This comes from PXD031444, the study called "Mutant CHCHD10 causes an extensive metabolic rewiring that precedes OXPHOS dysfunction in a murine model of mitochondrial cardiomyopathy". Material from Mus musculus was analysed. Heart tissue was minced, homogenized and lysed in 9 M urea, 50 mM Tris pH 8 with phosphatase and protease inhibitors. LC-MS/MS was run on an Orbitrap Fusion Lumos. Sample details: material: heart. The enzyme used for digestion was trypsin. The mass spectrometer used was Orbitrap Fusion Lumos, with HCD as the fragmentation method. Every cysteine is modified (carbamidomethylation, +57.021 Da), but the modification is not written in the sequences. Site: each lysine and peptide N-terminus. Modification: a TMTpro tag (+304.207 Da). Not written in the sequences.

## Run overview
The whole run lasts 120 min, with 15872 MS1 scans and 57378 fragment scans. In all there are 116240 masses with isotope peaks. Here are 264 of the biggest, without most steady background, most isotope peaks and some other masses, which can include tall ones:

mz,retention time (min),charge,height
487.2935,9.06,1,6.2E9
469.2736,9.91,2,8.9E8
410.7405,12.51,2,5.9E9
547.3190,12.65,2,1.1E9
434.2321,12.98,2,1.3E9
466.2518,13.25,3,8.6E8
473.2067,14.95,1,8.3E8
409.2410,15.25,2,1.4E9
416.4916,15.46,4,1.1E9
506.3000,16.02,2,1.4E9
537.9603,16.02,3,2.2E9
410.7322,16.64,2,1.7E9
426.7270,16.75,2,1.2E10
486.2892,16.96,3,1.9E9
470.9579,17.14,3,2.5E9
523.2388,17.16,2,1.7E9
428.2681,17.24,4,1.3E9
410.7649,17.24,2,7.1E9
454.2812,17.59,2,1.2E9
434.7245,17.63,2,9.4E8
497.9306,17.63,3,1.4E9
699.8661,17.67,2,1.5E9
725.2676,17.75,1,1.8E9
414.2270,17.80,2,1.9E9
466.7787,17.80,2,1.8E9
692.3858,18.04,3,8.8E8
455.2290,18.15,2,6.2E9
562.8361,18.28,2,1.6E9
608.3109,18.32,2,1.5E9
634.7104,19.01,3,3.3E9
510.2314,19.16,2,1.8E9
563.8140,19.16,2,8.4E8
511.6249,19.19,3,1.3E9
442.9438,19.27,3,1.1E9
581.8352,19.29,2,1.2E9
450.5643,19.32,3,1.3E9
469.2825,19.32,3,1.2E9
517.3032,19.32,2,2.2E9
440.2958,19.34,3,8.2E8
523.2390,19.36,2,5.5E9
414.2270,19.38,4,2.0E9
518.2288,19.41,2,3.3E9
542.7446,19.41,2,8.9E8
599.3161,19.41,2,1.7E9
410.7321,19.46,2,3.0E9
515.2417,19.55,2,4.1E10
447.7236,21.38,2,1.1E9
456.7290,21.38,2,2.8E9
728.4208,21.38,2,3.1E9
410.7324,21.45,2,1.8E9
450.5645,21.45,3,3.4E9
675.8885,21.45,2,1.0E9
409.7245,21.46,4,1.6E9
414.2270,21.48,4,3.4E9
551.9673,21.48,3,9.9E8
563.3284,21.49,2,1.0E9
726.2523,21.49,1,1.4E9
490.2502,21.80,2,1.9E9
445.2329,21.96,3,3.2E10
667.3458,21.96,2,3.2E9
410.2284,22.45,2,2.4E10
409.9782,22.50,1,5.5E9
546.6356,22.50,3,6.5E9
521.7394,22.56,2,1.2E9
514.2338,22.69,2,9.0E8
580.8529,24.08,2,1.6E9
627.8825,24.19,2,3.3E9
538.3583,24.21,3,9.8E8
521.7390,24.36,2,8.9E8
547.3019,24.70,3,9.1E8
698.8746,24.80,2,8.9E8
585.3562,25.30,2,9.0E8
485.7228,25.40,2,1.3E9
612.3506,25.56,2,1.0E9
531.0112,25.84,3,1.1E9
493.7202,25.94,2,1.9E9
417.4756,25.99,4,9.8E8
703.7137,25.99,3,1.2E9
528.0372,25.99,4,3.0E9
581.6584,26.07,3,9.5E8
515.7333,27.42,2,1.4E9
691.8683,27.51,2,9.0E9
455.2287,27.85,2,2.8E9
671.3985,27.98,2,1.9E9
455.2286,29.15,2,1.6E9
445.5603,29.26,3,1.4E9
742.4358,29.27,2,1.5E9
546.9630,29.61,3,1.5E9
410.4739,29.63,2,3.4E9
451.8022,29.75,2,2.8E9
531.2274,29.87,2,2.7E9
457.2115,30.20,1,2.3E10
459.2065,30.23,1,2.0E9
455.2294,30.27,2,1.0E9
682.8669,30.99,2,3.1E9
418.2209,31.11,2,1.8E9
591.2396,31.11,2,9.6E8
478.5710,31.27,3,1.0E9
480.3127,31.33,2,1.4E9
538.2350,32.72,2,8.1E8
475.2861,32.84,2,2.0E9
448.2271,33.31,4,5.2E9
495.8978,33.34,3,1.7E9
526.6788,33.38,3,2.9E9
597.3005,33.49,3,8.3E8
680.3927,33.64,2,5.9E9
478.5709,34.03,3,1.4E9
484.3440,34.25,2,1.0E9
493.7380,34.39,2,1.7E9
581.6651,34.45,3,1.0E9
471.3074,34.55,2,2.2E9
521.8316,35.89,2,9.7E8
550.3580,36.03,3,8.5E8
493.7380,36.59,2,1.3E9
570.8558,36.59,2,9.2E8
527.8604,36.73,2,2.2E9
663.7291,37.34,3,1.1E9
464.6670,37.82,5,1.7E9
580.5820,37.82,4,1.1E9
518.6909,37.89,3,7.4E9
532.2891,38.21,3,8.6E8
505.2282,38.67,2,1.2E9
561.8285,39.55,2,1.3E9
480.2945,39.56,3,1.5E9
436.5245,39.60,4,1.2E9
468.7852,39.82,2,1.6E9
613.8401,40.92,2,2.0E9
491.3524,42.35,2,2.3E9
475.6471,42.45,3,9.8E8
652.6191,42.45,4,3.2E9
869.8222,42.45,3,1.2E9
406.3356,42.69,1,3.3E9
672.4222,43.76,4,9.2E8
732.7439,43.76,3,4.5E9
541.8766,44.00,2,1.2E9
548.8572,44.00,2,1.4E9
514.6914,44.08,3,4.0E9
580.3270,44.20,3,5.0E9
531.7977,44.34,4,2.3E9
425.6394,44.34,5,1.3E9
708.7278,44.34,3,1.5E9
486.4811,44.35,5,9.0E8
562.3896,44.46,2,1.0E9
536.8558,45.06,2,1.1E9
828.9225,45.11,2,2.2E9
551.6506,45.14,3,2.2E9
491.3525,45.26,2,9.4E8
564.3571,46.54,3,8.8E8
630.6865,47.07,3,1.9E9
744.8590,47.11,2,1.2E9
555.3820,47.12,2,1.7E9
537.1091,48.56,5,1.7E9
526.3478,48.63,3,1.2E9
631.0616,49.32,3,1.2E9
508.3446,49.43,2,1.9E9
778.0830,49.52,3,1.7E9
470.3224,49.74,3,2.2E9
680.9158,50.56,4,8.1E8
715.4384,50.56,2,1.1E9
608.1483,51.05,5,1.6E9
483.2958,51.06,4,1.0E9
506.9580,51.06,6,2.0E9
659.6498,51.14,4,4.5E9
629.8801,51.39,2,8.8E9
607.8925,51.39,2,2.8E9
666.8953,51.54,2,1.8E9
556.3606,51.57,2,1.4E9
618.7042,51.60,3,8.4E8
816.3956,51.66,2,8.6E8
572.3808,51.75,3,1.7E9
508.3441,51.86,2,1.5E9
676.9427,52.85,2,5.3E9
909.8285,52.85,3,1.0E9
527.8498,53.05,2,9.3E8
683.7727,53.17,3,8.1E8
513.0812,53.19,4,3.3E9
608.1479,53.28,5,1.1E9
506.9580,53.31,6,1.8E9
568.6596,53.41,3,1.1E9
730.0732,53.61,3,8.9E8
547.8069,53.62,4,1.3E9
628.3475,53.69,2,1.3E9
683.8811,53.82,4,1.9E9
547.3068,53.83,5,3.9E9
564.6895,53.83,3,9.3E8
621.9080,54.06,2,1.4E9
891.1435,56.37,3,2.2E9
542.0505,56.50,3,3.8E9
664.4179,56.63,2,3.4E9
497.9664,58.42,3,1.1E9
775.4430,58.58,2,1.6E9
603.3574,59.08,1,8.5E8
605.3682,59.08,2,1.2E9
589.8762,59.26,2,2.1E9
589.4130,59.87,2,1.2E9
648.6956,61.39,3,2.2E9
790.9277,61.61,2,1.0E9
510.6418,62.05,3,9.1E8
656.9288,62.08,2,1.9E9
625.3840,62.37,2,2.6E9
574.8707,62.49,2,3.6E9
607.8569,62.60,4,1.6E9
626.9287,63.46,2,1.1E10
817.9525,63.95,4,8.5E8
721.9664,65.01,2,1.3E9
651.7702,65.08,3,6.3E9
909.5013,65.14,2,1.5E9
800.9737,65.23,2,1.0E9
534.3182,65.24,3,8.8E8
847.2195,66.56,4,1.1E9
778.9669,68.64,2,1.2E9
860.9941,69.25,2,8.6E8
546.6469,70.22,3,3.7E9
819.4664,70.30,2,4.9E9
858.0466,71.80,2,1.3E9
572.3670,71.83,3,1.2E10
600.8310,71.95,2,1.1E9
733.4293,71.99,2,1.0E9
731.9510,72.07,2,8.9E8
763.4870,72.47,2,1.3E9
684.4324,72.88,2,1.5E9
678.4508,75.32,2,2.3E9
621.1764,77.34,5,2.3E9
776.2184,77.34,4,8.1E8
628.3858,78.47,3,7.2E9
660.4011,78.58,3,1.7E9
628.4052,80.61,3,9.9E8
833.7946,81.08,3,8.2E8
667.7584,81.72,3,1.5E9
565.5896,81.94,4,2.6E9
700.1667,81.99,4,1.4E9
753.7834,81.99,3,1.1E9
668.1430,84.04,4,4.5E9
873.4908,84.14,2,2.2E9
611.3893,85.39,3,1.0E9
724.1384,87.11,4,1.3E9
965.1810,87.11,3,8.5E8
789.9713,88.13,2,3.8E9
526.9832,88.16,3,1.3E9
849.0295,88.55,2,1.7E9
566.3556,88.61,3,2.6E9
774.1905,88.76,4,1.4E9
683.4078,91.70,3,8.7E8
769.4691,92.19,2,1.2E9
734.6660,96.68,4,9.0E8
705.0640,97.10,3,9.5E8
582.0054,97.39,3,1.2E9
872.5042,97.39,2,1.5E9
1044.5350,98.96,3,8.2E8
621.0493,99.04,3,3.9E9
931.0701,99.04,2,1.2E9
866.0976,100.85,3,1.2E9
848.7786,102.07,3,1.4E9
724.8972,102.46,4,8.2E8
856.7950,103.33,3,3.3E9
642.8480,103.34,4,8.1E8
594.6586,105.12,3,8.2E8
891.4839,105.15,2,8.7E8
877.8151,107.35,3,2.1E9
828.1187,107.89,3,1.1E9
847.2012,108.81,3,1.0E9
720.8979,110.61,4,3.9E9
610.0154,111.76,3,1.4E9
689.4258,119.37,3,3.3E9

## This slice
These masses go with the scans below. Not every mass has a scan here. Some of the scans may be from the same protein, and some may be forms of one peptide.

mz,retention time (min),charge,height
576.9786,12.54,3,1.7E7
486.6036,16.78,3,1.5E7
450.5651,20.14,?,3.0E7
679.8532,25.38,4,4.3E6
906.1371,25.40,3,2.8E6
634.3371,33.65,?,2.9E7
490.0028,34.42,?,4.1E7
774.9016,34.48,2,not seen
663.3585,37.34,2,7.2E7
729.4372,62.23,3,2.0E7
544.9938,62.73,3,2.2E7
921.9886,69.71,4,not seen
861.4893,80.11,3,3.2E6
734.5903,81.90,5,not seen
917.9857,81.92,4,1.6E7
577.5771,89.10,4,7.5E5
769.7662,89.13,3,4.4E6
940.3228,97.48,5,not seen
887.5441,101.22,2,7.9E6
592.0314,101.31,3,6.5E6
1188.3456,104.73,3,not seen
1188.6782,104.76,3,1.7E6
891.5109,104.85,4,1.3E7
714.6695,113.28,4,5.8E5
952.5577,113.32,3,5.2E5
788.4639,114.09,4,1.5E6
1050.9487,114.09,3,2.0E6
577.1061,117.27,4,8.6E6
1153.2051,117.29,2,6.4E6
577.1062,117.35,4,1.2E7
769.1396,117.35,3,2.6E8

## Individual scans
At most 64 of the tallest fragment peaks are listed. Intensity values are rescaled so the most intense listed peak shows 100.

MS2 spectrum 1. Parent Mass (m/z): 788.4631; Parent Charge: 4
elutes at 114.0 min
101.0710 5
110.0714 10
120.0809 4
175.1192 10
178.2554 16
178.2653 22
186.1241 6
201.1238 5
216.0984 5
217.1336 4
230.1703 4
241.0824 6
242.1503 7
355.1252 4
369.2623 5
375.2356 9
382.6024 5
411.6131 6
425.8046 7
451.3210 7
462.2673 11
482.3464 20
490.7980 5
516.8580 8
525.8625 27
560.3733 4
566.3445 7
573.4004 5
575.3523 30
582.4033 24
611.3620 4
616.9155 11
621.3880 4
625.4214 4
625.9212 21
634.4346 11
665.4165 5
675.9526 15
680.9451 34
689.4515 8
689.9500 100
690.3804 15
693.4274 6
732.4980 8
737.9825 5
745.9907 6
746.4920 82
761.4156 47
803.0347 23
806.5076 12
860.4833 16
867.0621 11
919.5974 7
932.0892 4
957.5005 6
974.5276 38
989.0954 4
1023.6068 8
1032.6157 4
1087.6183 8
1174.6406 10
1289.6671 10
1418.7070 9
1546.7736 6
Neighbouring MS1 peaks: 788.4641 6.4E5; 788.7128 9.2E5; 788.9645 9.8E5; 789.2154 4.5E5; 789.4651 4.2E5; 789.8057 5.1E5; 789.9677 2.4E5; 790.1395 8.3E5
Ion assignments: 101.0710: imm(Q) | 175.1192: y1 | 201.1238: int(IS) | 216.0984: int(SQ) | 242.1503: int(QL) | 369.2623: b1^2 | 375.2356: y3 | 425.8046: b2^2 | 462.2673: y4 | 482.3464: b3^2 | 516.8580: b4-H2O^2 | 525.8625: b4^2 | 573.4004: b5-H2O^2 | 575.3523: y5 | 582.4033: b5^2 | 616.9155: b6-H2O^2 | 625.9212: b6^2 | 680.9451: b7-H2O^2 | 689.9500: b7^2 | 690.3804: y6 | 737.9825: b8-NH3^2 | 746.4920: b8^2 | 761.4156: y7 | 803.0347: b9^2 | 860.4833: y8 | 867.0621: b10^2 | 957.5005: y9-NH3 | 974.5276: y9 | 989.0954: b12^2 | 1023.6068: b13-H2O^2 | 1032.6157: b13^2 | 1087.6183: y10 | 1174.6406: y11 | 1289.6671: y12 | 1418.7070: y13 | 1546.7736: y14
Leading candidate: KIISLSQLLQEDSLNVADLSSLR, 99%
Protein: Proteasome activator complex subunit 2 (Psme2, P97372)

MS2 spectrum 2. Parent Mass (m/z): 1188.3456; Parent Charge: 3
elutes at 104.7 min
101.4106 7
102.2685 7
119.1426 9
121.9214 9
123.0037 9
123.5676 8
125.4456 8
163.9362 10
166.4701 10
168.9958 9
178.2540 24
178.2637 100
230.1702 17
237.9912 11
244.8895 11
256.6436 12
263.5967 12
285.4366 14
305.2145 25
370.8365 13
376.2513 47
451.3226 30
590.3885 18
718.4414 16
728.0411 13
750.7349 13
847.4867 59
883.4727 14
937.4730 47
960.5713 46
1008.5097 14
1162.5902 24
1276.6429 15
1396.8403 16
Ion assignments: 305.2145: cleaved tag | 376.2513: b1 | 451.3226: y1 | 590.3885: b3 | 718.4414: b4 | 847.4867: b5 | 883.4727: y11^2 | 937.4730: y5 | 960.5713: b6 | 1008.5097: y6 | 1162.5902: y8 | 1276.6429: y9
Leading candidate: AITQELPSLLGSIGLGKNPGAPNCDK, 90%
Protein: Sarcalumenin (Srl, Q7TQ48)

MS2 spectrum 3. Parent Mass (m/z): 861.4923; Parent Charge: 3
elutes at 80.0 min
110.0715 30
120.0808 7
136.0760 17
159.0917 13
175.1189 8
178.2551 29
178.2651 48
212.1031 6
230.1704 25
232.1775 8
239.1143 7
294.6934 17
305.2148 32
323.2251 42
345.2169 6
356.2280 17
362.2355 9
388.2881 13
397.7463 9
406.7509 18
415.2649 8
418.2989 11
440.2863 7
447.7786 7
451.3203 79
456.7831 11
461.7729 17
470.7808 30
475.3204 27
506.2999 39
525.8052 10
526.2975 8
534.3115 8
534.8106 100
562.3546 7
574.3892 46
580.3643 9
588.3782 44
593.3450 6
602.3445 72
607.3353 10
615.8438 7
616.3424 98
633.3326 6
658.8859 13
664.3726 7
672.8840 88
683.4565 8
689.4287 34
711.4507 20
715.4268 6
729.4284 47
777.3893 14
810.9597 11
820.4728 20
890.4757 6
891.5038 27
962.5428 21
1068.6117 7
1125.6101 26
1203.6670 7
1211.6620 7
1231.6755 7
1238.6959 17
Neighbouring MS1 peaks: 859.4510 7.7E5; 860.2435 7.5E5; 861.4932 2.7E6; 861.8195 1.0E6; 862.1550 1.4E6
Ion assignments: 110.0715: imm(H) | 136.0760: imm(Y) | 239.1143: int(HT) | 294.6934: y2^2 | 305.2148: cleaved tag | 345.2169: y3^2 | 356.2280: b4^2 | 362.2355: b1 | 397.7463: b5-H2O^2 | 406.7509: b5^2 | 451.3203: y1 | 461.7729: b6-H2O^2 | 470.7808: b6^2 | 475.3204: b2 | 506.2999: b7^2 | 525.8052: b8-H2O^2 | 526.2975: b8-NH3^2 | 534.8106: b8^2 | 574.3892: b3 | 588.3782: y2 | 607.3353: b9-H2O^2 | 616.3424: b9^2 | 664.3726: b10-NH3^2 | 672.8840: b10^2 | 683.4565: a4 | 689.4287: y3 | 711.4507: b4 | 729.4284: b11^2 | 810.9597: b12^2 | 820.4728: y4 | 891.5038: y5 | 962.5428: y6 | 1068.6117: b8 | 1125.6101: y7 | 1231.6755: b9 | 1238.6959: y8
Leading candidate: GLVHTQAGYLLYAAMTHK, 90%
Protein: Acetyl-coenzyme A synthetase 2-like, mitochondrial (Acss1, Q99NB1)

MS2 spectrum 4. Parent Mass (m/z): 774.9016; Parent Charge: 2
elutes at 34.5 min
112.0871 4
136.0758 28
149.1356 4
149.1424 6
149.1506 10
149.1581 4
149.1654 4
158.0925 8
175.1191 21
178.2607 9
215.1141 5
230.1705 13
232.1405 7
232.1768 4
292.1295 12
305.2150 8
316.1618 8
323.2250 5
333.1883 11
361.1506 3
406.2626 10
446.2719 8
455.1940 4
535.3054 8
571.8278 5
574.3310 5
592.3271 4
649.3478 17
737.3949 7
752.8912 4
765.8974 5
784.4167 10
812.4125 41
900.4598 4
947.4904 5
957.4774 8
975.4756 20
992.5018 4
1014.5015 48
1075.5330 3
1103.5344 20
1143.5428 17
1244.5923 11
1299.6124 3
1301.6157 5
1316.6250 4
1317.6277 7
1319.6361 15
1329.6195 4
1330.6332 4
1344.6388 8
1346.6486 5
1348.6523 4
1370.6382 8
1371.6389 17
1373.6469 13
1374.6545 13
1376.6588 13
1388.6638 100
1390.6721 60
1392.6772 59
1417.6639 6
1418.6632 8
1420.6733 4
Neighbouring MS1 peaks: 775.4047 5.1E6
Ion assignments: 112.0871: imm(R-NH3) | 136.0758: imm(Y) | 158.0925: y1-NH3 | 175.1191: y1 | 215.1141: y2-NH3 | 232.1405: y2 | 305.2150: cleaved tag | 316.1618: y3-NH3 | 333.1883: y3 | 406.2626: b1 | 446.2719: y4 | 455.1940: int(YYQ) | 535.3054: b2 | 574.3310: y5 | 592.3271: b3 | 649.3478: b4 | 737.3949: y6 | 765.8974: precursor-H2O^2 | 784.4167: a5 | 812.4125: b5 | 900.4598: y7 | 957.4774: y8 | 975.4756: b6 | 1014.5015: y9 | 1075.5330: a7 | 1103.5344: b7 | 1143.5428: y10
Leading candidate: TEGGYYQITGR, 99%
Protein: Acetyl-coenzyme A synthetase 2-like, mitochondrial (Acss1, Q99NB1)

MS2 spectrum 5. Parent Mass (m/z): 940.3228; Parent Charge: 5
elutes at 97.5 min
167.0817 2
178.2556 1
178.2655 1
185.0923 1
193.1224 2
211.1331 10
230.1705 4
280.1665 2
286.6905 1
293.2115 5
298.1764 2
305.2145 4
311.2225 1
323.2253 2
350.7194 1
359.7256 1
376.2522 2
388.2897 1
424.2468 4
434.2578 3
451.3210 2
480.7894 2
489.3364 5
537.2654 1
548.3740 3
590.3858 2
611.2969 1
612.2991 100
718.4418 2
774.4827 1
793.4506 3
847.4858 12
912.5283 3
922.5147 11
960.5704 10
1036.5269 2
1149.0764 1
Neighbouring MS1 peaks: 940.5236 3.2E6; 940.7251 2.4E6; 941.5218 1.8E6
Against scan 2, this peptide measures about 1134.56 Da heavier. The peaks in common include that scan's b1, b3, b4, b5, b6 and y1.
Ion assignments: 280.1665: int(LPS-H2O) | 298.1764: int(LPS) | 305.2145: cleaved tag | 376.2522: b1 | 451.3210: y1 | 489.3364: b2 | 548.3740: y2 | 590.3858: b3 | 718.4418: b4 | 793.4506: y9^2 | 847.4858: b5 | 960.5704: b6 | 1036.5269: y13^2 | 1149.0764: y16^2
Leading candidate: AITQELPSLLGSIGLGKNPGAPNCDKTGCGETPK, 90%
Protein: Sarcalumenin (Srl, Q7TQ48)

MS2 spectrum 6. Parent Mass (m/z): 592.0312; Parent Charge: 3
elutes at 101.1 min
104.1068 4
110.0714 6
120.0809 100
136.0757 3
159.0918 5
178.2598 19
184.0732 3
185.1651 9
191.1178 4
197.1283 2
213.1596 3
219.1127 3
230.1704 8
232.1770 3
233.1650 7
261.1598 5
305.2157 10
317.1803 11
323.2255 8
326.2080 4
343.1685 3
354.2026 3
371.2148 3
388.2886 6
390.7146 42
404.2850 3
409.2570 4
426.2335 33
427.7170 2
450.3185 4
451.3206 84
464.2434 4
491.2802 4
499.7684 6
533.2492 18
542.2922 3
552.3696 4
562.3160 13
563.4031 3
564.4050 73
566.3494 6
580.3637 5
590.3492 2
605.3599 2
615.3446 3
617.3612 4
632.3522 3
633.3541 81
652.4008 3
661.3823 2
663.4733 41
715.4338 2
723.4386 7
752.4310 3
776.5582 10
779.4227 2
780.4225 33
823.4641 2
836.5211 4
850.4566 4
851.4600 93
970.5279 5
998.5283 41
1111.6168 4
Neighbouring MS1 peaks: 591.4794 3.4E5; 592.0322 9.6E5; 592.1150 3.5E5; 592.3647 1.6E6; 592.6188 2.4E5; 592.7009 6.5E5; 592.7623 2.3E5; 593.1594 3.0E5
Ion assignments: 120.0809: imm(F) | 185.1651: int(IV-CO) | 191.1178: int(AF-CO) | 213.1596: int(IV) | 219.1127: int(AF) | 233.1650: int(FI-CO) | 261.1598: int(FI) | 305.2157: cleaved tag | 451.3206: y1 | 491.2802: b2 | 562.3160: b3 | 564.4050: y2 | 605.3599: a4 | 615.3446: b4-H2O | 633.3541: b4 | 663.4733: y3 | 752.4310: a5 | 776.5582: y4 | 780.4225: b5 | 823.4641: a6 | 851.4600: b6 | 970.5279: a7 | 998.5283: b7 | 1111.6168: b8
Leading candidate: GEAAFAFIVLK, 99%
Protein: Acetyl-coenzyme A synthetase 2-like, mitochondrial (Acss1, Q99NB1)

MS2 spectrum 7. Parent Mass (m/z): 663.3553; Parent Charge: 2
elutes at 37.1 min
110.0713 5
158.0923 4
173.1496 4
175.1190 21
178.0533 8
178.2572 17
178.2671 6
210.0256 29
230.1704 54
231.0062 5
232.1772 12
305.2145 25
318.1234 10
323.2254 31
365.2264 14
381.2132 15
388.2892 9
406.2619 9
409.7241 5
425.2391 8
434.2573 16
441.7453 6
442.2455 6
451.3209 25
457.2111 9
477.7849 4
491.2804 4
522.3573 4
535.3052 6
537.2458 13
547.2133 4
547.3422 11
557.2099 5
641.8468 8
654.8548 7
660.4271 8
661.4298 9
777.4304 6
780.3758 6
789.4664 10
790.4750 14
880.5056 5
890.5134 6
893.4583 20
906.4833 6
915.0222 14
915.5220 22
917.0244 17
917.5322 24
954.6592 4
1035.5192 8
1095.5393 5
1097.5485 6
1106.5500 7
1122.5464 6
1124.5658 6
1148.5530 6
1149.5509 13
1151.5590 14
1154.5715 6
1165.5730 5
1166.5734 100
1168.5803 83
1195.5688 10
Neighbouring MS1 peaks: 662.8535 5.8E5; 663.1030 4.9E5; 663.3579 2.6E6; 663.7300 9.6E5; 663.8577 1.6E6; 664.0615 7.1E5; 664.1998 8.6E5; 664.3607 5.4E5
Ion assignments: 158.0923: y1-NH3 | 175.1190: y1 | 305.2145: cleaved tag | 318.1234: y2-NH3 | 406.2619: a1 | 434.2573: b1 | 537.2458: y4 | 547.3422: b2 | 660.4271: b3 | 789.4664: b4 | 890.5134: b5
Leading candidate: ELLETTCR, 90%
Protein: Acetyl-coenzyme A synthetase 2-like, mitochondrial (Acss1, Q99NB1)
Likely co-fragmented peptide: TEELEEAKK [z=3] - 451.3209: y1 | 535.3052: b2 | 777.4304: b4 | 954.6592: y3 | 1035.5192: b6 | 1106.5500: b7

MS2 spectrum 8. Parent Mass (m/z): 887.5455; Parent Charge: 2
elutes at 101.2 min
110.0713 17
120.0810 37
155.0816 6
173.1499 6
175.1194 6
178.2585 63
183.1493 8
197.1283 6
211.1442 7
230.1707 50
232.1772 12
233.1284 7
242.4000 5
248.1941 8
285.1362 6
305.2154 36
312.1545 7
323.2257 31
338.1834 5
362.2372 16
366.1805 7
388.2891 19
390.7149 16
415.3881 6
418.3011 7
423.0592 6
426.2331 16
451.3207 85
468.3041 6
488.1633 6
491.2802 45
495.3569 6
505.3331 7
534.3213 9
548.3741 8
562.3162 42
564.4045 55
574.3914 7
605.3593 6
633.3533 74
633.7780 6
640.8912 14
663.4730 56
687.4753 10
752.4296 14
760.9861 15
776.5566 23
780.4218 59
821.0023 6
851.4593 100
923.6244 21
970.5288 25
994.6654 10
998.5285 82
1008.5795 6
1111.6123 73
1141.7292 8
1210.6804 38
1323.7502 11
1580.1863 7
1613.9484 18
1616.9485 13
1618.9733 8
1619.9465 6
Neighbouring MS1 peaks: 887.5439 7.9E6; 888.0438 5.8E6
The same neutral mass as scan 6, in a different charge state and at about the same time. The peaks in common include that scan's b5, b6, b7, b8, y1, y2, y3 and y4.
Ion assignments: 120.0810: imm(F) | 305.2154: cleaved tag | 362.2372: b1 | 366.1805: int(FAF) | 451.3207: y1 | 491.2802: b2 | 534.3213: a3 | 562.3162: b3 | 564.4045: y2 | 605.3593: a4 | 633.3533: b4 | 663.4730: y3 | 752.4296: a5 | 776.5566: y4 | 780.4218: b5 | 851.4593: b6 | 923.6244: y5 | 970.5288: a7 | 994.6654: y6 | 998.5285: b7 | 1111.6123: b8 | 1141.7292: y7 | 1210.6804: b9
Leading candidate: GEAAFAFIVLK, 99%
Protein: Acetyl-coenzyme A synthetase 2-like, mitochondrial (Acss1, Q99NB1)

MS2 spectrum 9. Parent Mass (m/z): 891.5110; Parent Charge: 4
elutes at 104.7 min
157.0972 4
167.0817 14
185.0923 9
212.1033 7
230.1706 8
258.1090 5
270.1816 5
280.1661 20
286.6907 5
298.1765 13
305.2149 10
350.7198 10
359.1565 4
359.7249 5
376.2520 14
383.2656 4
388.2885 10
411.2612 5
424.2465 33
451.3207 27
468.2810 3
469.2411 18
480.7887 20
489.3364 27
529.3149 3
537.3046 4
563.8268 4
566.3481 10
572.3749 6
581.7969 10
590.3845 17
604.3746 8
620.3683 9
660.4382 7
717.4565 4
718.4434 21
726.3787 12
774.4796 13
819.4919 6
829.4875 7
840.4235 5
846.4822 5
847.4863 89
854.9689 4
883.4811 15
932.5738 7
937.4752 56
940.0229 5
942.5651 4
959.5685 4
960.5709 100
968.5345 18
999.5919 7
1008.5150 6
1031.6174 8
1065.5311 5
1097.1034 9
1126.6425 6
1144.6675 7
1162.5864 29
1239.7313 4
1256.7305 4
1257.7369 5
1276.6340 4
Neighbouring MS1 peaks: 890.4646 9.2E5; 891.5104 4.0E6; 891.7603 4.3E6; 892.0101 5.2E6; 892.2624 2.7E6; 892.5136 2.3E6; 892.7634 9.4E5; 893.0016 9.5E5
Same neutral mass as scan 2, at another charge and at about the same time. Shared peaks include scan 2's b5, b6, y1, y5, y6, y8, y9 and y11^2.
Ion assignments: 157.0972: int(PS-CO) | 167.0817: int(PS-H2O) | 185.0923: int(PS) | 212.1033: int(NP) | 258.1090: int(QE) | 280.1661: int(LPS-H2O) | 298.1765: int(LPS) | 305.2149: cleaved tag | 359.1565: int(TQE) | 376.2520: b1 | 411.2612: int(LPSL) | 451.3207: y1 | 468.2810: int(PSLLG) | 469.2411: y5^2 | 489.3364: b2 | 566.3481: y2 | 572.3749: b3-H2O | 581.7969: y8^2 | 590.3845: b3 | 604.3746: int(GKN) | 660.4382: int(GLGK) | 717.4565: int(LGKN) | 718.4434: b4 | 726.3787: y3 | 819.4919: a5 | 840.4235: y4 | 847.4863: b5 | 854.9689: y10^2 | 883.4811: y11^2 | 932.5738: a6 | 937.4752: y5 | 940.0229: y12^2 | 942.5651: b6-H2O | 960.5709: b6 | 968.5345: y13^2 | 1008.5150: y6 | 1065.5311: y7 | 1097.1034: y16^2 | 1126.6425: b8-H2O | 1162.5864: y8 | 1239.7313: b9-H2O | 1257.7369: b9 | 1276.6340: y9
Leading candidate: AITQELPSLLGSIGLGKNPGAPNCDK, 99%
Protein: Sarcalumenin (Srl, Q7TQ48)

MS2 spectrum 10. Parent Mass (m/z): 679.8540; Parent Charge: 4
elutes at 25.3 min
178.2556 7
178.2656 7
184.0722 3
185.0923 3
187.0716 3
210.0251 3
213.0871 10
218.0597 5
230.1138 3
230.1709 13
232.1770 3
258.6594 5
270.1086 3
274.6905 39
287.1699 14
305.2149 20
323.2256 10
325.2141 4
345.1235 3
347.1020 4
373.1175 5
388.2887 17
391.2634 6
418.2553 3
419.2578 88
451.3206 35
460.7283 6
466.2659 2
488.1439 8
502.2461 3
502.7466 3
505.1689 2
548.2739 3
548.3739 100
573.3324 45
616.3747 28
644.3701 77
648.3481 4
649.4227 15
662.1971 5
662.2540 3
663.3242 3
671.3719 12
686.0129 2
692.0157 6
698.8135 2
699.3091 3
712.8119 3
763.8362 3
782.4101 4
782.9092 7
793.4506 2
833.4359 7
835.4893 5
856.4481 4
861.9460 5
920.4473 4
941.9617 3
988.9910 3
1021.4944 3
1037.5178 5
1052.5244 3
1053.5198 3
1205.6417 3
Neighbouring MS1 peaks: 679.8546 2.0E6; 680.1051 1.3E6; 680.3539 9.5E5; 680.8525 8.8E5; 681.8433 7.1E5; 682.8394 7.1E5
Compared with scan 5, the neutral mass is about 1981.19 Da lighter. Shared peaks include that scan's y1, y2 and y9^2.
Ion assignments: 185.0923: int(PN[+0.9840]-CO) | 187.0716: int(GE) | 213.0871: int(PN[+0.9840]) | 218.0597: int(GC) | 274.6905: y2^2 | 305.2149: cleaved tag | 325.2141: y3^2 | 347.1020: int(CGE) | 373.1175: int(PN[+0.9840]C) | 391.2634: a1 | 419.2578: b1 | 451.3206: y1 | 488.1439: int(PN[+0.9840]CD) | 548.3739: y2 | 573.3324: b3 | 616.3747: a4 | 644.3701: b4 | 649.4227: y3 | 782.4101: b9^2 | 782.9092: b9^2 isotope | 793.4506: y9^2 | 835.4893: y5 | 856.4481: b6 | 920.4473: int(PN[+0.9840]CDK) | 1021.4944: int(PN[+0.9840]CDKT)
Leading candidate: NPGAPN[+0.9840]CDKTGCGETPK, 95%
Protein: Sarcalumenin (Srl, Q7TQ48)

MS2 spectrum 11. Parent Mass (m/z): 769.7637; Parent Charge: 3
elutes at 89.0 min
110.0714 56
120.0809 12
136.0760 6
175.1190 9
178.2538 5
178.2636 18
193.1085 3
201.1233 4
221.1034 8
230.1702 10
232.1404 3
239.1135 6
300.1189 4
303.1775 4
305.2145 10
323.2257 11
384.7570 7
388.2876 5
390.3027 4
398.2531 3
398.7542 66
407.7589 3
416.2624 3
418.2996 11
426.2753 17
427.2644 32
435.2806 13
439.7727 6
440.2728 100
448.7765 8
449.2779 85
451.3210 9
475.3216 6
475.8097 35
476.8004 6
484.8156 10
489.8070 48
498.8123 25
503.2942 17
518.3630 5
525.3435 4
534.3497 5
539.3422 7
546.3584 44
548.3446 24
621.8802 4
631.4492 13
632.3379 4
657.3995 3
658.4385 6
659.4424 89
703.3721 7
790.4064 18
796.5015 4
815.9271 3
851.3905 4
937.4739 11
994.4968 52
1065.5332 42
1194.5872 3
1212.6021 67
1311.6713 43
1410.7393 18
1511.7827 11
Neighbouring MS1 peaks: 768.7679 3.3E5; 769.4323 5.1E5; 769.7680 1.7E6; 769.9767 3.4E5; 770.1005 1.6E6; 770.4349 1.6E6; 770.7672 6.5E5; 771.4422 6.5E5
Ion assignments: 110.0714: imm(H) | 120.0809: imm(F) | 175.1190: y1 | 201.1233: int(TV) | 221.1034: int(HT-H2O) | 232.1404: y2 | 239.1135: int(HT) | 303.1775: y3 | 305.2145: cleaved tag | 390.3027: a1 | 398.2531: y4-H2O | 398.7542: b5^2 | 416.2624: y4 | 418.2996: b1 | 440.2728: b6-H2O^2 | 449.2779: b6^2 | 475.3216: b2 | 489.8070: b7-H2O^2 | 498.8123: b7^2 | 503.2942: y5 | 518.3630: a3 | 539.3422: b8-H2O^2 | 546.3584: b3 | 548.3446: b8^2 | 621.8802: b9^2 | 631.4492: a4 | 632.3379: y6 | 657.3995: b10^2 | 659.4424: b4 | 703.3721: y7 | 790.4064: y8 | 796.5015: b5 | 815.9271: y16-H2O^2 | 937.4739: y9 | 994.4968: y10 | 1065.5332: y11 | 1194.5872: y12-H2O | 1212.6021: y12 | 1311.6713: y13 | 1410.7393: y14 | 1511.7827: y15
Leading candidate: IGAIHTVVFAGFSAESLAGR, 99%
Protein: Acetyl-coenzyme A synthetase 2-like, mitochondrial (Acss1, Q99NB1)

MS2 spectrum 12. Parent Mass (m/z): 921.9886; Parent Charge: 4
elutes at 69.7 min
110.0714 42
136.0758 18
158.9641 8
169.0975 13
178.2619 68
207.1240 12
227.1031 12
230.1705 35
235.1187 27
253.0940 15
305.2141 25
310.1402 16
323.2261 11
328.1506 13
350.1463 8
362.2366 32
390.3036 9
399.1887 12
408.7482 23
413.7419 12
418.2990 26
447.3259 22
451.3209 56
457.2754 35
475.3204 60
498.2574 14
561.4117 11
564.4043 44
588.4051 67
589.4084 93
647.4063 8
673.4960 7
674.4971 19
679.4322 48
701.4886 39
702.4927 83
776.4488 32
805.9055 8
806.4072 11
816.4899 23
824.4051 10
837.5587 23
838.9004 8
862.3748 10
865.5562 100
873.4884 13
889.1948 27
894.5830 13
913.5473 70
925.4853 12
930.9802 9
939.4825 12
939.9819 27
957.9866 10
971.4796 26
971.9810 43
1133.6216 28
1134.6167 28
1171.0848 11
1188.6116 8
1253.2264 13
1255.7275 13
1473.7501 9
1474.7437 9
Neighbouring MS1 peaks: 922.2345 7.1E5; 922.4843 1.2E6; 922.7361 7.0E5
Ion assignments: 110.0714: imm(H) | 136.0758: imm(Y) | 305.2141: cleaved tag | 310.1402: int(PET-H2O) | 328.1506: int(PET) | 350.1463: int(DHP) | 390.3036: a1 | 399.1887: int(PETA) | 408.7482: y4^2 | 418.2990: b1 | 447.3259: a2 | 451.3209: y1 | 457.2754: y5^2 | 475.3204: b2 | 498.2574: int(PETAV) | 564.4043: y2 | 647.4063: b4 | 679.4322: y3 | 776.4488: b5 | 816.4899: y4 | 913.5473: y5 | 971.4796: b16^2 | 971.9810: b16^2 isotope | 1473.7501: b12-CH4SO | 1474.7437: b12-CH4SO isotope
Leading candidate: LGTAEIEDAM[+15.9949]ADHPAVPETAVIGYPHDIK, 90%
Protein: Acetyl-coenzyme A synthetase 2-like, mitochondrial (Acss1, Q99NB1)

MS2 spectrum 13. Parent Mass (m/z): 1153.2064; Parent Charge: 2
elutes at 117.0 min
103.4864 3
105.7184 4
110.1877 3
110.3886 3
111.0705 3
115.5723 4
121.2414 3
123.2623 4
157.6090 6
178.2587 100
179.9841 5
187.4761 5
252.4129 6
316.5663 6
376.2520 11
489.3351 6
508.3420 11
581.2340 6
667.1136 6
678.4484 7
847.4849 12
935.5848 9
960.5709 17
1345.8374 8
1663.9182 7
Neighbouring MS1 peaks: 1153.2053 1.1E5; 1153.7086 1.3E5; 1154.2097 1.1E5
Compared with scan 9, the neutral mass is about 1257.62 Da lighter. Shared peaks include scan 9's b1, b2, b5 and b6.
Ion assignments: 376.2520: b1 | 489.3351: b2 | 508.3420: y2 | 678.4484: y4 | 847.4849: b5 | 935.5848: y7 | 960.5709: b6 | 1345.8374: y11
Leading candidate: AITQELPSLLGSIGLGK, 90%
Protein: Sarcalumenin (Srl, Q7TQ48)

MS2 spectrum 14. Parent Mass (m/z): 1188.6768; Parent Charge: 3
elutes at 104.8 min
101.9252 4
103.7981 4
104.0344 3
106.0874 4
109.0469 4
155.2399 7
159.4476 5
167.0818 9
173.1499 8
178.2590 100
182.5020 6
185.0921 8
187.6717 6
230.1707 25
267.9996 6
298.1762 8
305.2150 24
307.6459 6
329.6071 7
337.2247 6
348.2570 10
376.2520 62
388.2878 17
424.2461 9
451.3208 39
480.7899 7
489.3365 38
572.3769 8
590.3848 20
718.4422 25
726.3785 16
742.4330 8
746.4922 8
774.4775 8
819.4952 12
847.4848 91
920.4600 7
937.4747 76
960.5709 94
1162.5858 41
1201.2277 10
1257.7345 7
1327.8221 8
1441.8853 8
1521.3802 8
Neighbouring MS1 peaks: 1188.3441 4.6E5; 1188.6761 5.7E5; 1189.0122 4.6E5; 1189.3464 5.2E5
Ion assignments: 167.0818: int(PS-H2O) | 185.0921: int(PS) | 298.1762: int(LPS) | 305.2150: cleaved tag | 348.2570: a1 | 376.2520: b1 | 451.3208: y1 | 489.3365: b2 | 572.3769: b3-H2O | 590.3848: b3 | 718.4422: b4 | 726.3785: y3 | 819.4952: a5 | 847.4848: b5 | 937.4747: y5 | 960.5709: b6 | 1162.5858: y8 | 1201.2277: b18^2 | 1257.7345: b9
Leading candidate: AITQELPSLLGSIGLGKNPGAPNCDK via the M+1 peak, 85%
Protein: Sarcalumenin (Srl, Q7TQ48)

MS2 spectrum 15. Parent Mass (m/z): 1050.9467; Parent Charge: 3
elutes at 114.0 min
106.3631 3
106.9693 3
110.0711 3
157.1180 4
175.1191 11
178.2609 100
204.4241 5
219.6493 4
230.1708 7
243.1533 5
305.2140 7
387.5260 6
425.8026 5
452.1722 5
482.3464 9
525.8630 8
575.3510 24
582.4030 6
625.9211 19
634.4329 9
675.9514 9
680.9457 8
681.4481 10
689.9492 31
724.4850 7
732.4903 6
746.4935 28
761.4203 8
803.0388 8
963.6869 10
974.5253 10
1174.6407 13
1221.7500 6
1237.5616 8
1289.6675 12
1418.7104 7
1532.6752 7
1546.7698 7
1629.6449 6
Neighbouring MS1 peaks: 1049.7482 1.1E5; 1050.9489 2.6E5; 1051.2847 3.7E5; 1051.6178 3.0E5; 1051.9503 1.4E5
The same neutral mass as scan 1, at another charge and at about the same time. Shared peaks include that scan's y1, y5, y7, y9, y11, y12, y13 and y14.
Ion assignments: 175.1191: y1 | 305.2140: cleaved tag | 425.8026: b2^2 | 482.3464: b3^2 | 525.8630: b4^2 | 575.3510: y5 | 582.4030: b5^2 | 625.9211: b6^2 | 680.9457: b7-H2O^2 | 681.4481: b7-H2O^2 isotope | 689.9492: b7^2 | 746.4935: b8^2 | 761.4203: y7 | 803.0388: b9^2 | 963.6869: b3 | 974.5253: y9 | 1174.6407: y11 | 1289.6675: y12 | 1418.7104: y13 | 1546.7698: y14
Leading candidate: KIISLSQLLQEDSLNVADLSSLR, 99%
Protein: Proteasome activator complex subunit 2 (Psme2, P97372)

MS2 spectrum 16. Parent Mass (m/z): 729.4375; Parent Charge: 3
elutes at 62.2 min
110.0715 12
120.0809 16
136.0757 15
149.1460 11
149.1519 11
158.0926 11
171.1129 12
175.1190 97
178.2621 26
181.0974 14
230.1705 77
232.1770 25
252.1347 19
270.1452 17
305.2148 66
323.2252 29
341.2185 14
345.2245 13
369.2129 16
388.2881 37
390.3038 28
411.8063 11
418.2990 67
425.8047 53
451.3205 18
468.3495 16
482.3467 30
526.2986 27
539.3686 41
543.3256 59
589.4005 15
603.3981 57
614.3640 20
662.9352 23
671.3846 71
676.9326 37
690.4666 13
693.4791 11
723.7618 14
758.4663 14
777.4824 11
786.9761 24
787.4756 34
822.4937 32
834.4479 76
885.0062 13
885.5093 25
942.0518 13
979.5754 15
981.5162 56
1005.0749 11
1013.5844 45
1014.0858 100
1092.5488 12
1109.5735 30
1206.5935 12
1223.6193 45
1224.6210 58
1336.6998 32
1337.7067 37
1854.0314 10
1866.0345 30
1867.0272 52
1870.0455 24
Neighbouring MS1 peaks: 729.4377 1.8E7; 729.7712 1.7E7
Ion assignments: 120.0809: imm(F) | 136.0757: imm(Y) | 158.0926: y1-NH3 | 171.1129: int(AV) | 175.1190: y1 | 252.1347: int(APT-H2O) | 270.1452: int(APT) | 305.2148: cleaved tag | 345.2245: y3 | 369.2129: int(PTAV) | 390.3038: a1 | 418.2990: b1 | 425.8047: b2^2 | 482.3467: b3^2 | 526.2986: y5-NH3 | 539.3686: b4^2 | 543.3256: y5 | 603.3981: b5^2 | 614.3640: y6 | 671.3846: y7 | 676.9326: b6^2 | 723.7618: precursor-NH3^3 | 758.4663: b7^2 | 786.9761: b8^2 | 787.4756: b8^2 isotope | 822.4937: b9^2 | 834.4479: y8 | 885.0062: y13^2 | 885.5093: y13^2 isotope | 981.5162: y9 | 1092.5488: y10-NH3 | 1109.5735: y10 | 1206.5935: y11-NH3 | 1223.6193: y11 | 1224.6210: y11 isotope | 1336.6998: y12 | 1337.7067: y12 isotope
Leading candidate: LKINQFYGAPTAVR, 99%
Protein: Acetyl-coenzyme A synthetase 2-like, mitochondrial (Acss1, Q99NB1)

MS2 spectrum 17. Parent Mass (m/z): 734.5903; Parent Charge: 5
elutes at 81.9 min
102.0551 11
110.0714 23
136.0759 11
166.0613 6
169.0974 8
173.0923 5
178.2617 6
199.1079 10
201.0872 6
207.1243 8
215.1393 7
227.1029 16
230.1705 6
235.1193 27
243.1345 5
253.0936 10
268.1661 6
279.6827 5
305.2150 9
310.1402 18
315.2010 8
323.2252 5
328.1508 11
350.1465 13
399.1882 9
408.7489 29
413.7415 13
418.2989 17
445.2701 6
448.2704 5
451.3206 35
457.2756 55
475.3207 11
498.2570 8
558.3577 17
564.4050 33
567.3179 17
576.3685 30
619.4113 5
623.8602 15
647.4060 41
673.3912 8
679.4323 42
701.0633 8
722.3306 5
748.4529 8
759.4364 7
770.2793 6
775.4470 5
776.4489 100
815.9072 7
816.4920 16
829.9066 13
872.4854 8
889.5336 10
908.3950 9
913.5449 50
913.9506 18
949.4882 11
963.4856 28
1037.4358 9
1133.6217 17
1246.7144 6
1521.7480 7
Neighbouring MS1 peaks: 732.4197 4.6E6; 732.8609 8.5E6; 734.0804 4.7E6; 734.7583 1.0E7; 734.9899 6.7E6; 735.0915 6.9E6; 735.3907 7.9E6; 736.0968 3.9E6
Relative to scan 12, the neutral mass is about 16.01 Da lighter. Recurring here: that scan's b5, y1, y2, y3, y4, y4^2, y5 and y5^2. Moved by the same mass, divided by the ion's charge: scan 12's b16^2 to 963.4856.
Ion assignments: 102.0551: imm(E) | 110.0714: imm(H) | 136.0759: imm(Y) | 169.0974: int(PA) | 173.0923: int(TA) | 199.1079: int(PE-CO) | 201.0872: int(AE) | 207.1243: int(HP-CO) | 215.1393: int(EI-CO) | 227.1029: int(PE) | 235.1193: int(HP) | 243.1345: int(EI) | 253.0936: int(DH) | 268.1661: int(PAV) | 305.2150: cleaved tag | 310.1402: int(PET-H2O) | 328.1508: int(PET) | 350.1465: int(DHP) | 399.1882: int(PETA) | 408.7489: y4^2 | 418.2989: b1 | 448.2704: y5-H2O^2 | 451.3206: y1 | 457.2756: y5^2 | 475.3207: b2 | 498.2570: int(PETAV) | 558.3577: b3-H2O | 564.4050: y2 | 567.3179: y7^2 | 576.3685: b3 | 619.4113: a4 | 623.8602: y8^2 | 647.4060: b4 | 673.3912: y9^2 | 679.4323: y3 | 748.4529: a5 | 759.4364: y11^2 | 776.4489: b5 | 816.4920: y4 | 829.9066: b13^2 | 872.4854: y13^2 | 889.5336: b6 | 913.5449: y5 | 913.9506: b15^2 | 963.4856: b16^2 | 1246.7144: y8 | 1521.7480: b12
Leading candidate: LGTAEIEDAMADHPAVPETAVIGYPHDIK, 99%
Protein: Acetyl-coenzyme A synthetase 2-like, mitochondrial (Acss1, Q99NB1)

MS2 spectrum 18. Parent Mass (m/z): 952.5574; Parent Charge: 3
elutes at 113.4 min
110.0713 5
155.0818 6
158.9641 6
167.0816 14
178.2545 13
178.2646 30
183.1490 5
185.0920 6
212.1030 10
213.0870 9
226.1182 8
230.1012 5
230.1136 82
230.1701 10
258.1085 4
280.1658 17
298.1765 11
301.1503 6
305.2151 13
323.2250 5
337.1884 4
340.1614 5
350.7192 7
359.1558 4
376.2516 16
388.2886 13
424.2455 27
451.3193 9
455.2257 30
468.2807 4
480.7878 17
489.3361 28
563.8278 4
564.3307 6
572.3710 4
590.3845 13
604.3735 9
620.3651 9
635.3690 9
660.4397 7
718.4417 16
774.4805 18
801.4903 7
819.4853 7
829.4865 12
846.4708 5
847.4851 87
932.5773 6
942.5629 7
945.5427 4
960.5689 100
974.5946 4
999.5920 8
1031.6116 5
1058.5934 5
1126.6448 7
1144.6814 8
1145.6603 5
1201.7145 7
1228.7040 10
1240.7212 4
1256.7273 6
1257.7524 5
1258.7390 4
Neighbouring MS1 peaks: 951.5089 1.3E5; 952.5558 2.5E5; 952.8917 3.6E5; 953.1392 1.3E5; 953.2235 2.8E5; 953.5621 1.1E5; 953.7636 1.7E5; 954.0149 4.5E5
Against scan 13, the neutral mass is about 550.25 Da heavier. Recurring here: that scan's b1, b2, b5 and b6. Shifted by that mass: that scan's y2 to 1058.5934 (y8 here), y4 to 1228.7040 (y10 here).
Ion assignments: 155.0818: int(PG) | 167.0816: int(PS-H2O) | 185.0920: int(PS) | 212.1030: y2-H2O | 213.0870: y2-NH3 | 226.1182: int(PGA) | 230.1136: y2 | 258.1085: int(QE) | 280.1658: int(LPS-H2O) | 298.1765: int(LPS) | 301.1503: y3 | 305.2151: cleaved tag | 340.1614: y4-H2O | 359.1558: int(TQE) | 376.2516: b1 | 455.2257: y5 | 468.2807: int(PSLLG) | 489.3361: b2 | 572.3710: b3-H2O | 590.3845: b3 | 604.3735: int(GKN) | 660.4397: int(GLGK) | 718.4417: b4 | 819.4853: a5 | 847.4851: b5 | 932.5773: a6 | 942.5629: b6-H2O | 960.5689: b6 | 1058.5934: y8 | 1126.6448: b8-H2O | 1228.7040: y10
Leading candidate: AITQELPSLLGSIGLGKNPGAPN, 99%
Protein: Sarcalumenin (Srl, Q7TQ48)

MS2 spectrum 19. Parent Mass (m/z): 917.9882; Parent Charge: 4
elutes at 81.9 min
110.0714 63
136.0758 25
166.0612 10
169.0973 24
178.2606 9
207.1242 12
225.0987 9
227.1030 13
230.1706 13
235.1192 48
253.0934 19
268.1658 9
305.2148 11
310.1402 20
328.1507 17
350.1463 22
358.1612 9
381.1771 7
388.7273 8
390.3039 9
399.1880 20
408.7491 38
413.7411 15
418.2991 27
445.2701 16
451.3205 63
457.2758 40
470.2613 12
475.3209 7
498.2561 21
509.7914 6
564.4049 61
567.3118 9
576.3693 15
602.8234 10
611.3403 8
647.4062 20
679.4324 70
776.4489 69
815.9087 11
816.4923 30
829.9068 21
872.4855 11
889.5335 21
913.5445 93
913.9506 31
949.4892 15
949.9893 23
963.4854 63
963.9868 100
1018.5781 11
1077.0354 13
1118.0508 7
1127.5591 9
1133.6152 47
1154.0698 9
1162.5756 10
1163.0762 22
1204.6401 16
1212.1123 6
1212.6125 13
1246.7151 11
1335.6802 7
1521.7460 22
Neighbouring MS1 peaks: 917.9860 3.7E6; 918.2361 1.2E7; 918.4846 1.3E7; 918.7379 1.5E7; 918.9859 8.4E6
The same neutral mass as scan 17, in a different charge state and at about the same time. Shared peaks include that scan's y2, y3, y4, y4^2, y5, y5^2, y8 and y13^2.
Ion assignments: 110.0714: imm(H) | 136.0758: imm(Y) | 169.0973: int(PA) | 207.1242: int(HP-CO) | 225.0987: int(DH-CO) | 227.1030: int(PE) | 235.1192: int(HP) | 253.0934: int(DH) | 268.1658: int(PAV) | 305.2148: cleaved tag | 310.1402: int(PET-H2O) | 328.1507: int(PET) | 350.1463: int(DHP) | 358.1612: int(IED) | 390.3039: a1 | 399.1880: int(PETA) | 408.7491: y4^2 | 418.2991: b1 | 451.3205: y1 | 457.2758: y5^2 | 475.3209: b2 | 498.2561: int(PETAV) | 564.4049: y2 | 576.3693: b3 | 611.3403: int(PETAVI) | 647.4062: b4 | 679.4324: y3 | 776.4489: b5 | 816.4923: y4 | 829.9068: b13^2 | 872.4855: y13^2 | 889.5335: b6 | 913.5445: y5 | 913.9506: b15^2 | 963.4854: b16^2 | 963.9868: b16^2 isotope | 1018.5781: b7 | 1118.0508: b19-H2O^2 | 1162.5756: b20^2 | 1163.0762: b20^2 isotope | 1204.6401: b9 | 1212.1123: b21^2 | 1212.6125: b21^2 isotope | 1246.7151: y8 | 1335.6802: b10 | 1521.7460: b12
Leading candidate: LGTAEIEDAMADHPAVPETAVIGYPHDIK, 99%
Protein: Acetyl-coenzyme A synthetase 2-like, mitochondrial (Acss1, Q99NB1)

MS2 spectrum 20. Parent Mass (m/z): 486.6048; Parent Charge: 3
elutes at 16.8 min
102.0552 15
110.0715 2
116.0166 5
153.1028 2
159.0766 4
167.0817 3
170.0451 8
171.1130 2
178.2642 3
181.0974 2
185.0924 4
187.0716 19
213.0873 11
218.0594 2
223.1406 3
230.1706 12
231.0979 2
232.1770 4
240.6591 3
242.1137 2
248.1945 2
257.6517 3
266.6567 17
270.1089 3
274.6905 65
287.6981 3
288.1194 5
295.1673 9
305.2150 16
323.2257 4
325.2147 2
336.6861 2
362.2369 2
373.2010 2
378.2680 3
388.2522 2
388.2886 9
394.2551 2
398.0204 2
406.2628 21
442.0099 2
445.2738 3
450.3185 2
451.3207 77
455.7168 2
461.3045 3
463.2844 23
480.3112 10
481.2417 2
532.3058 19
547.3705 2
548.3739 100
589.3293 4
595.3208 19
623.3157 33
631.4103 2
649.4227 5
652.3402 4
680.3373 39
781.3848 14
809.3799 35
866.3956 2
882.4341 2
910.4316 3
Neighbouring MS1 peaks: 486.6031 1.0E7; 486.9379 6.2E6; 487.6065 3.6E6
Against scan 10, this peptide measures about 1258.59 Da lighter. Recurring here: scan 10's y1, y2, y2^2, y3 and y3^2.
Ion assignments: 102.0552: imm(E) | 159.0766: int(GE-CO) | 187.0716: int(GE) | 213.0873: int(ET-H2O) | 218.0594: int(GC) | 231.0979: int(ET) | 270.1089: int(GET-H2O) | 274.6905: y2^2 | 288.1194: int(GET) | 305.2150: cleaved tag | 325.2147: y3^2 | 378.2680: a1 | 406.2628: b1 | 445.2738: b2-H2O | 451.3207: y1 | 463.2844: b2 | 548.3739: y2 | 595.3208: a3 | 623.3157: b3 | 631.4103: y3-H2O | 649.4227: y3 | 652.3402: a4 | 680.3373: b4 | 781.3848: a5 | 809.3799: b5 | 882.4341: a6 | 910.4316: b6
Leading candidate: TGCGETPK, 99%
Protein: Sarcalumenin (Srl, Q7TQ48)

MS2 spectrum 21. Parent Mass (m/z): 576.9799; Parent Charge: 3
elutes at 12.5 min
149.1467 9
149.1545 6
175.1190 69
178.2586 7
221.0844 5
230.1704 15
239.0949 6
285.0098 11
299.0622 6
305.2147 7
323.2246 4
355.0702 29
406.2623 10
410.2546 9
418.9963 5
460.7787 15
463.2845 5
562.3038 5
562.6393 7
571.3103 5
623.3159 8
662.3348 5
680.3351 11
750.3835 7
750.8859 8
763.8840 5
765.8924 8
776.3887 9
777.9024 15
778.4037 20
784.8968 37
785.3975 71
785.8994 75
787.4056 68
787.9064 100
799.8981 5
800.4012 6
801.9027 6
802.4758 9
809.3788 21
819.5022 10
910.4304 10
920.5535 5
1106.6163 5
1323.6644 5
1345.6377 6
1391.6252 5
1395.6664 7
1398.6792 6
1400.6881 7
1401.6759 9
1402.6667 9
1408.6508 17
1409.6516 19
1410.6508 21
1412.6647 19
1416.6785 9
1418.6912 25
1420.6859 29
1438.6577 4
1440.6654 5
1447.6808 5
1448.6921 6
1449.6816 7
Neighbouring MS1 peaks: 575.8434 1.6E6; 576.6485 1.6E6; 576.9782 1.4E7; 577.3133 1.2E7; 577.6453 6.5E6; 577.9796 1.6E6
Relative to scan 20, the neutral mass is about 271.13 Da heavier. Shared peaks include that scan's b1, b2, b3, b4, b5 and b6. Shifted by that mass, divided by the ion's charge: that scan's y2 to 819.5022 (y4 here), y2^2 to 410.2546 (y4^2 here), y3 to 920.5535 (y5 here), y3^2 to 460.7787 (y5^2 here).
Ion assignments: 175.1190: y1 | 305.2147: cleaved tag | 406.2623: b1 | 410.2546: y4^2 | 460.7787: y5^2 | 463.2845: b2 | 623.3159: b3 | 662.3348: y9^2 | 680.3351: b4 | 777.9024: b9^2 | 778.4037: b9^2 isotope | 802.4758: y4-NH3 | 809.3788: b5 | 819.5022: y4 | 910.4304: b6 | 920.5535: y5 | 1106.6163: y7 | 1323.6644: y9
Leading candidate: TGCGETPKN[+0.9840]R, 99%
Protein: Sarcalumenin (Srl, Q7TQ48)

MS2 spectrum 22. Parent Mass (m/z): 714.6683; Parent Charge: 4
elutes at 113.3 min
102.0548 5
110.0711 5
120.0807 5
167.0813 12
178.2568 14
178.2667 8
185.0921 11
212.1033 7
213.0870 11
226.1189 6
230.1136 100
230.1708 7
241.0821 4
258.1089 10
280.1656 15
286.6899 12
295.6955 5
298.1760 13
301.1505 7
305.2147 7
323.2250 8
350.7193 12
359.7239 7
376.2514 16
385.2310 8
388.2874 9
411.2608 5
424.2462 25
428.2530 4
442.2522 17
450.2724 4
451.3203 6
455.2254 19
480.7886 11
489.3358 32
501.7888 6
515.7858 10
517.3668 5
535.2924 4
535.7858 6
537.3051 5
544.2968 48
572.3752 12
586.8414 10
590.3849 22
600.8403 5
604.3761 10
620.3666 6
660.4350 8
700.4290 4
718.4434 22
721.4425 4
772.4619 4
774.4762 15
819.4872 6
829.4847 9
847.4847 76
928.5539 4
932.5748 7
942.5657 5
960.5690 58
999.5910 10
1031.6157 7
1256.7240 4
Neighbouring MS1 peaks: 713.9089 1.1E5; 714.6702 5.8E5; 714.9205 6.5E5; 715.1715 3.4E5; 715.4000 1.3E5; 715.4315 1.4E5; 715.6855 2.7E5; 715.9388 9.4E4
The same neutral mass as scan 18, in a different charge state and at about the same time. The peaks in common include that scan's b2, b3, b4, b5, b6, y2, y3 and y5.
Ion assignments: 102.0548: imm(E) | 167.0813: int(PS-H2O) | 185.0921: int(PS) | 212.1033: y2-H2O | 213.0870: y2-NH3 | 226.1189: int(PGA) | 230.1136: y2 | 258.1089: int(QE) | 280.1656: int(LPS-H2O) | 298.1760: int(LPS) | 301.1505: y3 | 305.2147: cleaved tag | 376.2514: b1 | 411.2608: int(LPSL) | 455.2254: y5 | 489.3358: b2 | 572.3752: b3-H2O | 590.3849: b3 | 604.3761: int(GKN) | 660.4350: int(GLGK) | 700.4290: b4-H2O | 718.4434: b4 | 819.4872: a5 | 847.4847: b5 | 932.5748: a6 | 942.5657: b6-H2O | 960.5690: b6
Leading candidate: AITQELPSLLGSIGLGKNPGAPN, 90%
Protein: Sarcalumenin (Srl, Q7TQ48)

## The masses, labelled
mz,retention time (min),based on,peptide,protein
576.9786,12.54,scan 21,TGCGETPKN[+0.9840]R,Srl
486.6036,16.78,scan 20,TGCGETPK,Srl
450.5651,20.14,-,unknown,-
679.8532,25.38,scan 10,NPGAPN[+0.9840]CDKTGCGETPK,Srl
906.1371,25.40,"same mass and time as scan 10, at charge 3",NPGAPN[+0.9840]CDKTGCGETPK,Srl
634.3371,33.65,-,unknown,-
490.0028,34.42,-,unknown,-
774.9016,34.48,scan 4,TEGGYYQITGR,Acss1
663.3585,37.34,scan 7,ELLETTCR,Acss1
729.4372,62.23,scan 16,LKINQFYGAPTAVR,Acss1
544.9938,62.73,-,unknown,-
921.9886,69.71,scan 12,LGTAEIEDAM[+15.9949]ADHPAVPETAVIGYPHDIK,Acss1
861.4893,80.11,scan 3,GLVHTQAGYLLYAAMTHK,Acss1
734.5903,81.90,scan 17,LGTAEIEDAMADHPAVPETAVIGYPHDIK,Acss1
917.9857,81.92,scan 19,LGTAEIEDAMADHPAVPETAVIGYPHDIK,Acss1
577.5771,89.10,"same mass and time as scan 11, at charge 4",IGAIHTVVFAGFSAESLAGR,Acss1
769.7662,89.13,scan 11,IGAIHTVVFAGFSAESLAGR,Acss1
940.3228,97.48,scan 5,AITQELPSLLGSIGLGKNPGAPNCDKTGCGETPK,Srl
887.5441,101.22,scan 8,GEAAFAFIVLK,Acss1
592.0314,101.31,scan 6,GEAAFAFIVLK,Acss1
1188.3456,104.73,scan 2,AITQELPSLLGSIGLGKNPGAPNCDK,Srl
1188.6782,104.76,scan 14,AITQELPSLLGSIGLGKNPGAPNCDK via the M+1 peak,Srl
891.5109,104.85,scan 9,AITQELPSLLGSIGLGKNPGAPNCDK,Srl
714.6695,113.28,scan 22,AITQELPSLLGSIGLGKNPGAPN,Srl
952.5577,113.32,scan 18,AITQELPSLLGSIGLGKNPGAPN,Srl
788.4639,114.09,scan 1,KIISLSQLLQEDSLNVADLSSLR,Psme2
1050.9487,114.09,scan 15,KIISLSQLLQEDSLNVADLSSLR,Psme2
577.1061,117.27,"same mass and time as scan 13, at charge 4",AITQELPSLLGSIGLGK,Srl
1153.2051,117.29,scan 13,AITQELPSLLGSIGLGK,Srl
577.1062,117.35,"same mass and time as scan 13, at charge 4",AITQELPSLLGSIGLGK,Srl
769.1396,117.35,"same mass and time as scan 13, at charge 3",AITQELPSLLGSIGLGK,Srl

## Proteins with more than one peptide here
- Scans 2, 5, 9, 10, 13, 14, 18, 20, 21 and 22: 7 peptides of Sarcalumenin (Srl, Q7TQ48). These scans cover residues 433-468 of its 472 residues.
- Scans 3, 4, 6, 7, 8, 11, 12, 16, 17 and 19: 7 peptides of Acetyl-coenzyme A synthetase 2-like, mitochondrial (Acss1, Q99NB1). These scans cover residues 138-145, 181-200, 296-313, 372-385, 531-541 and 553-592 of its 682 residues.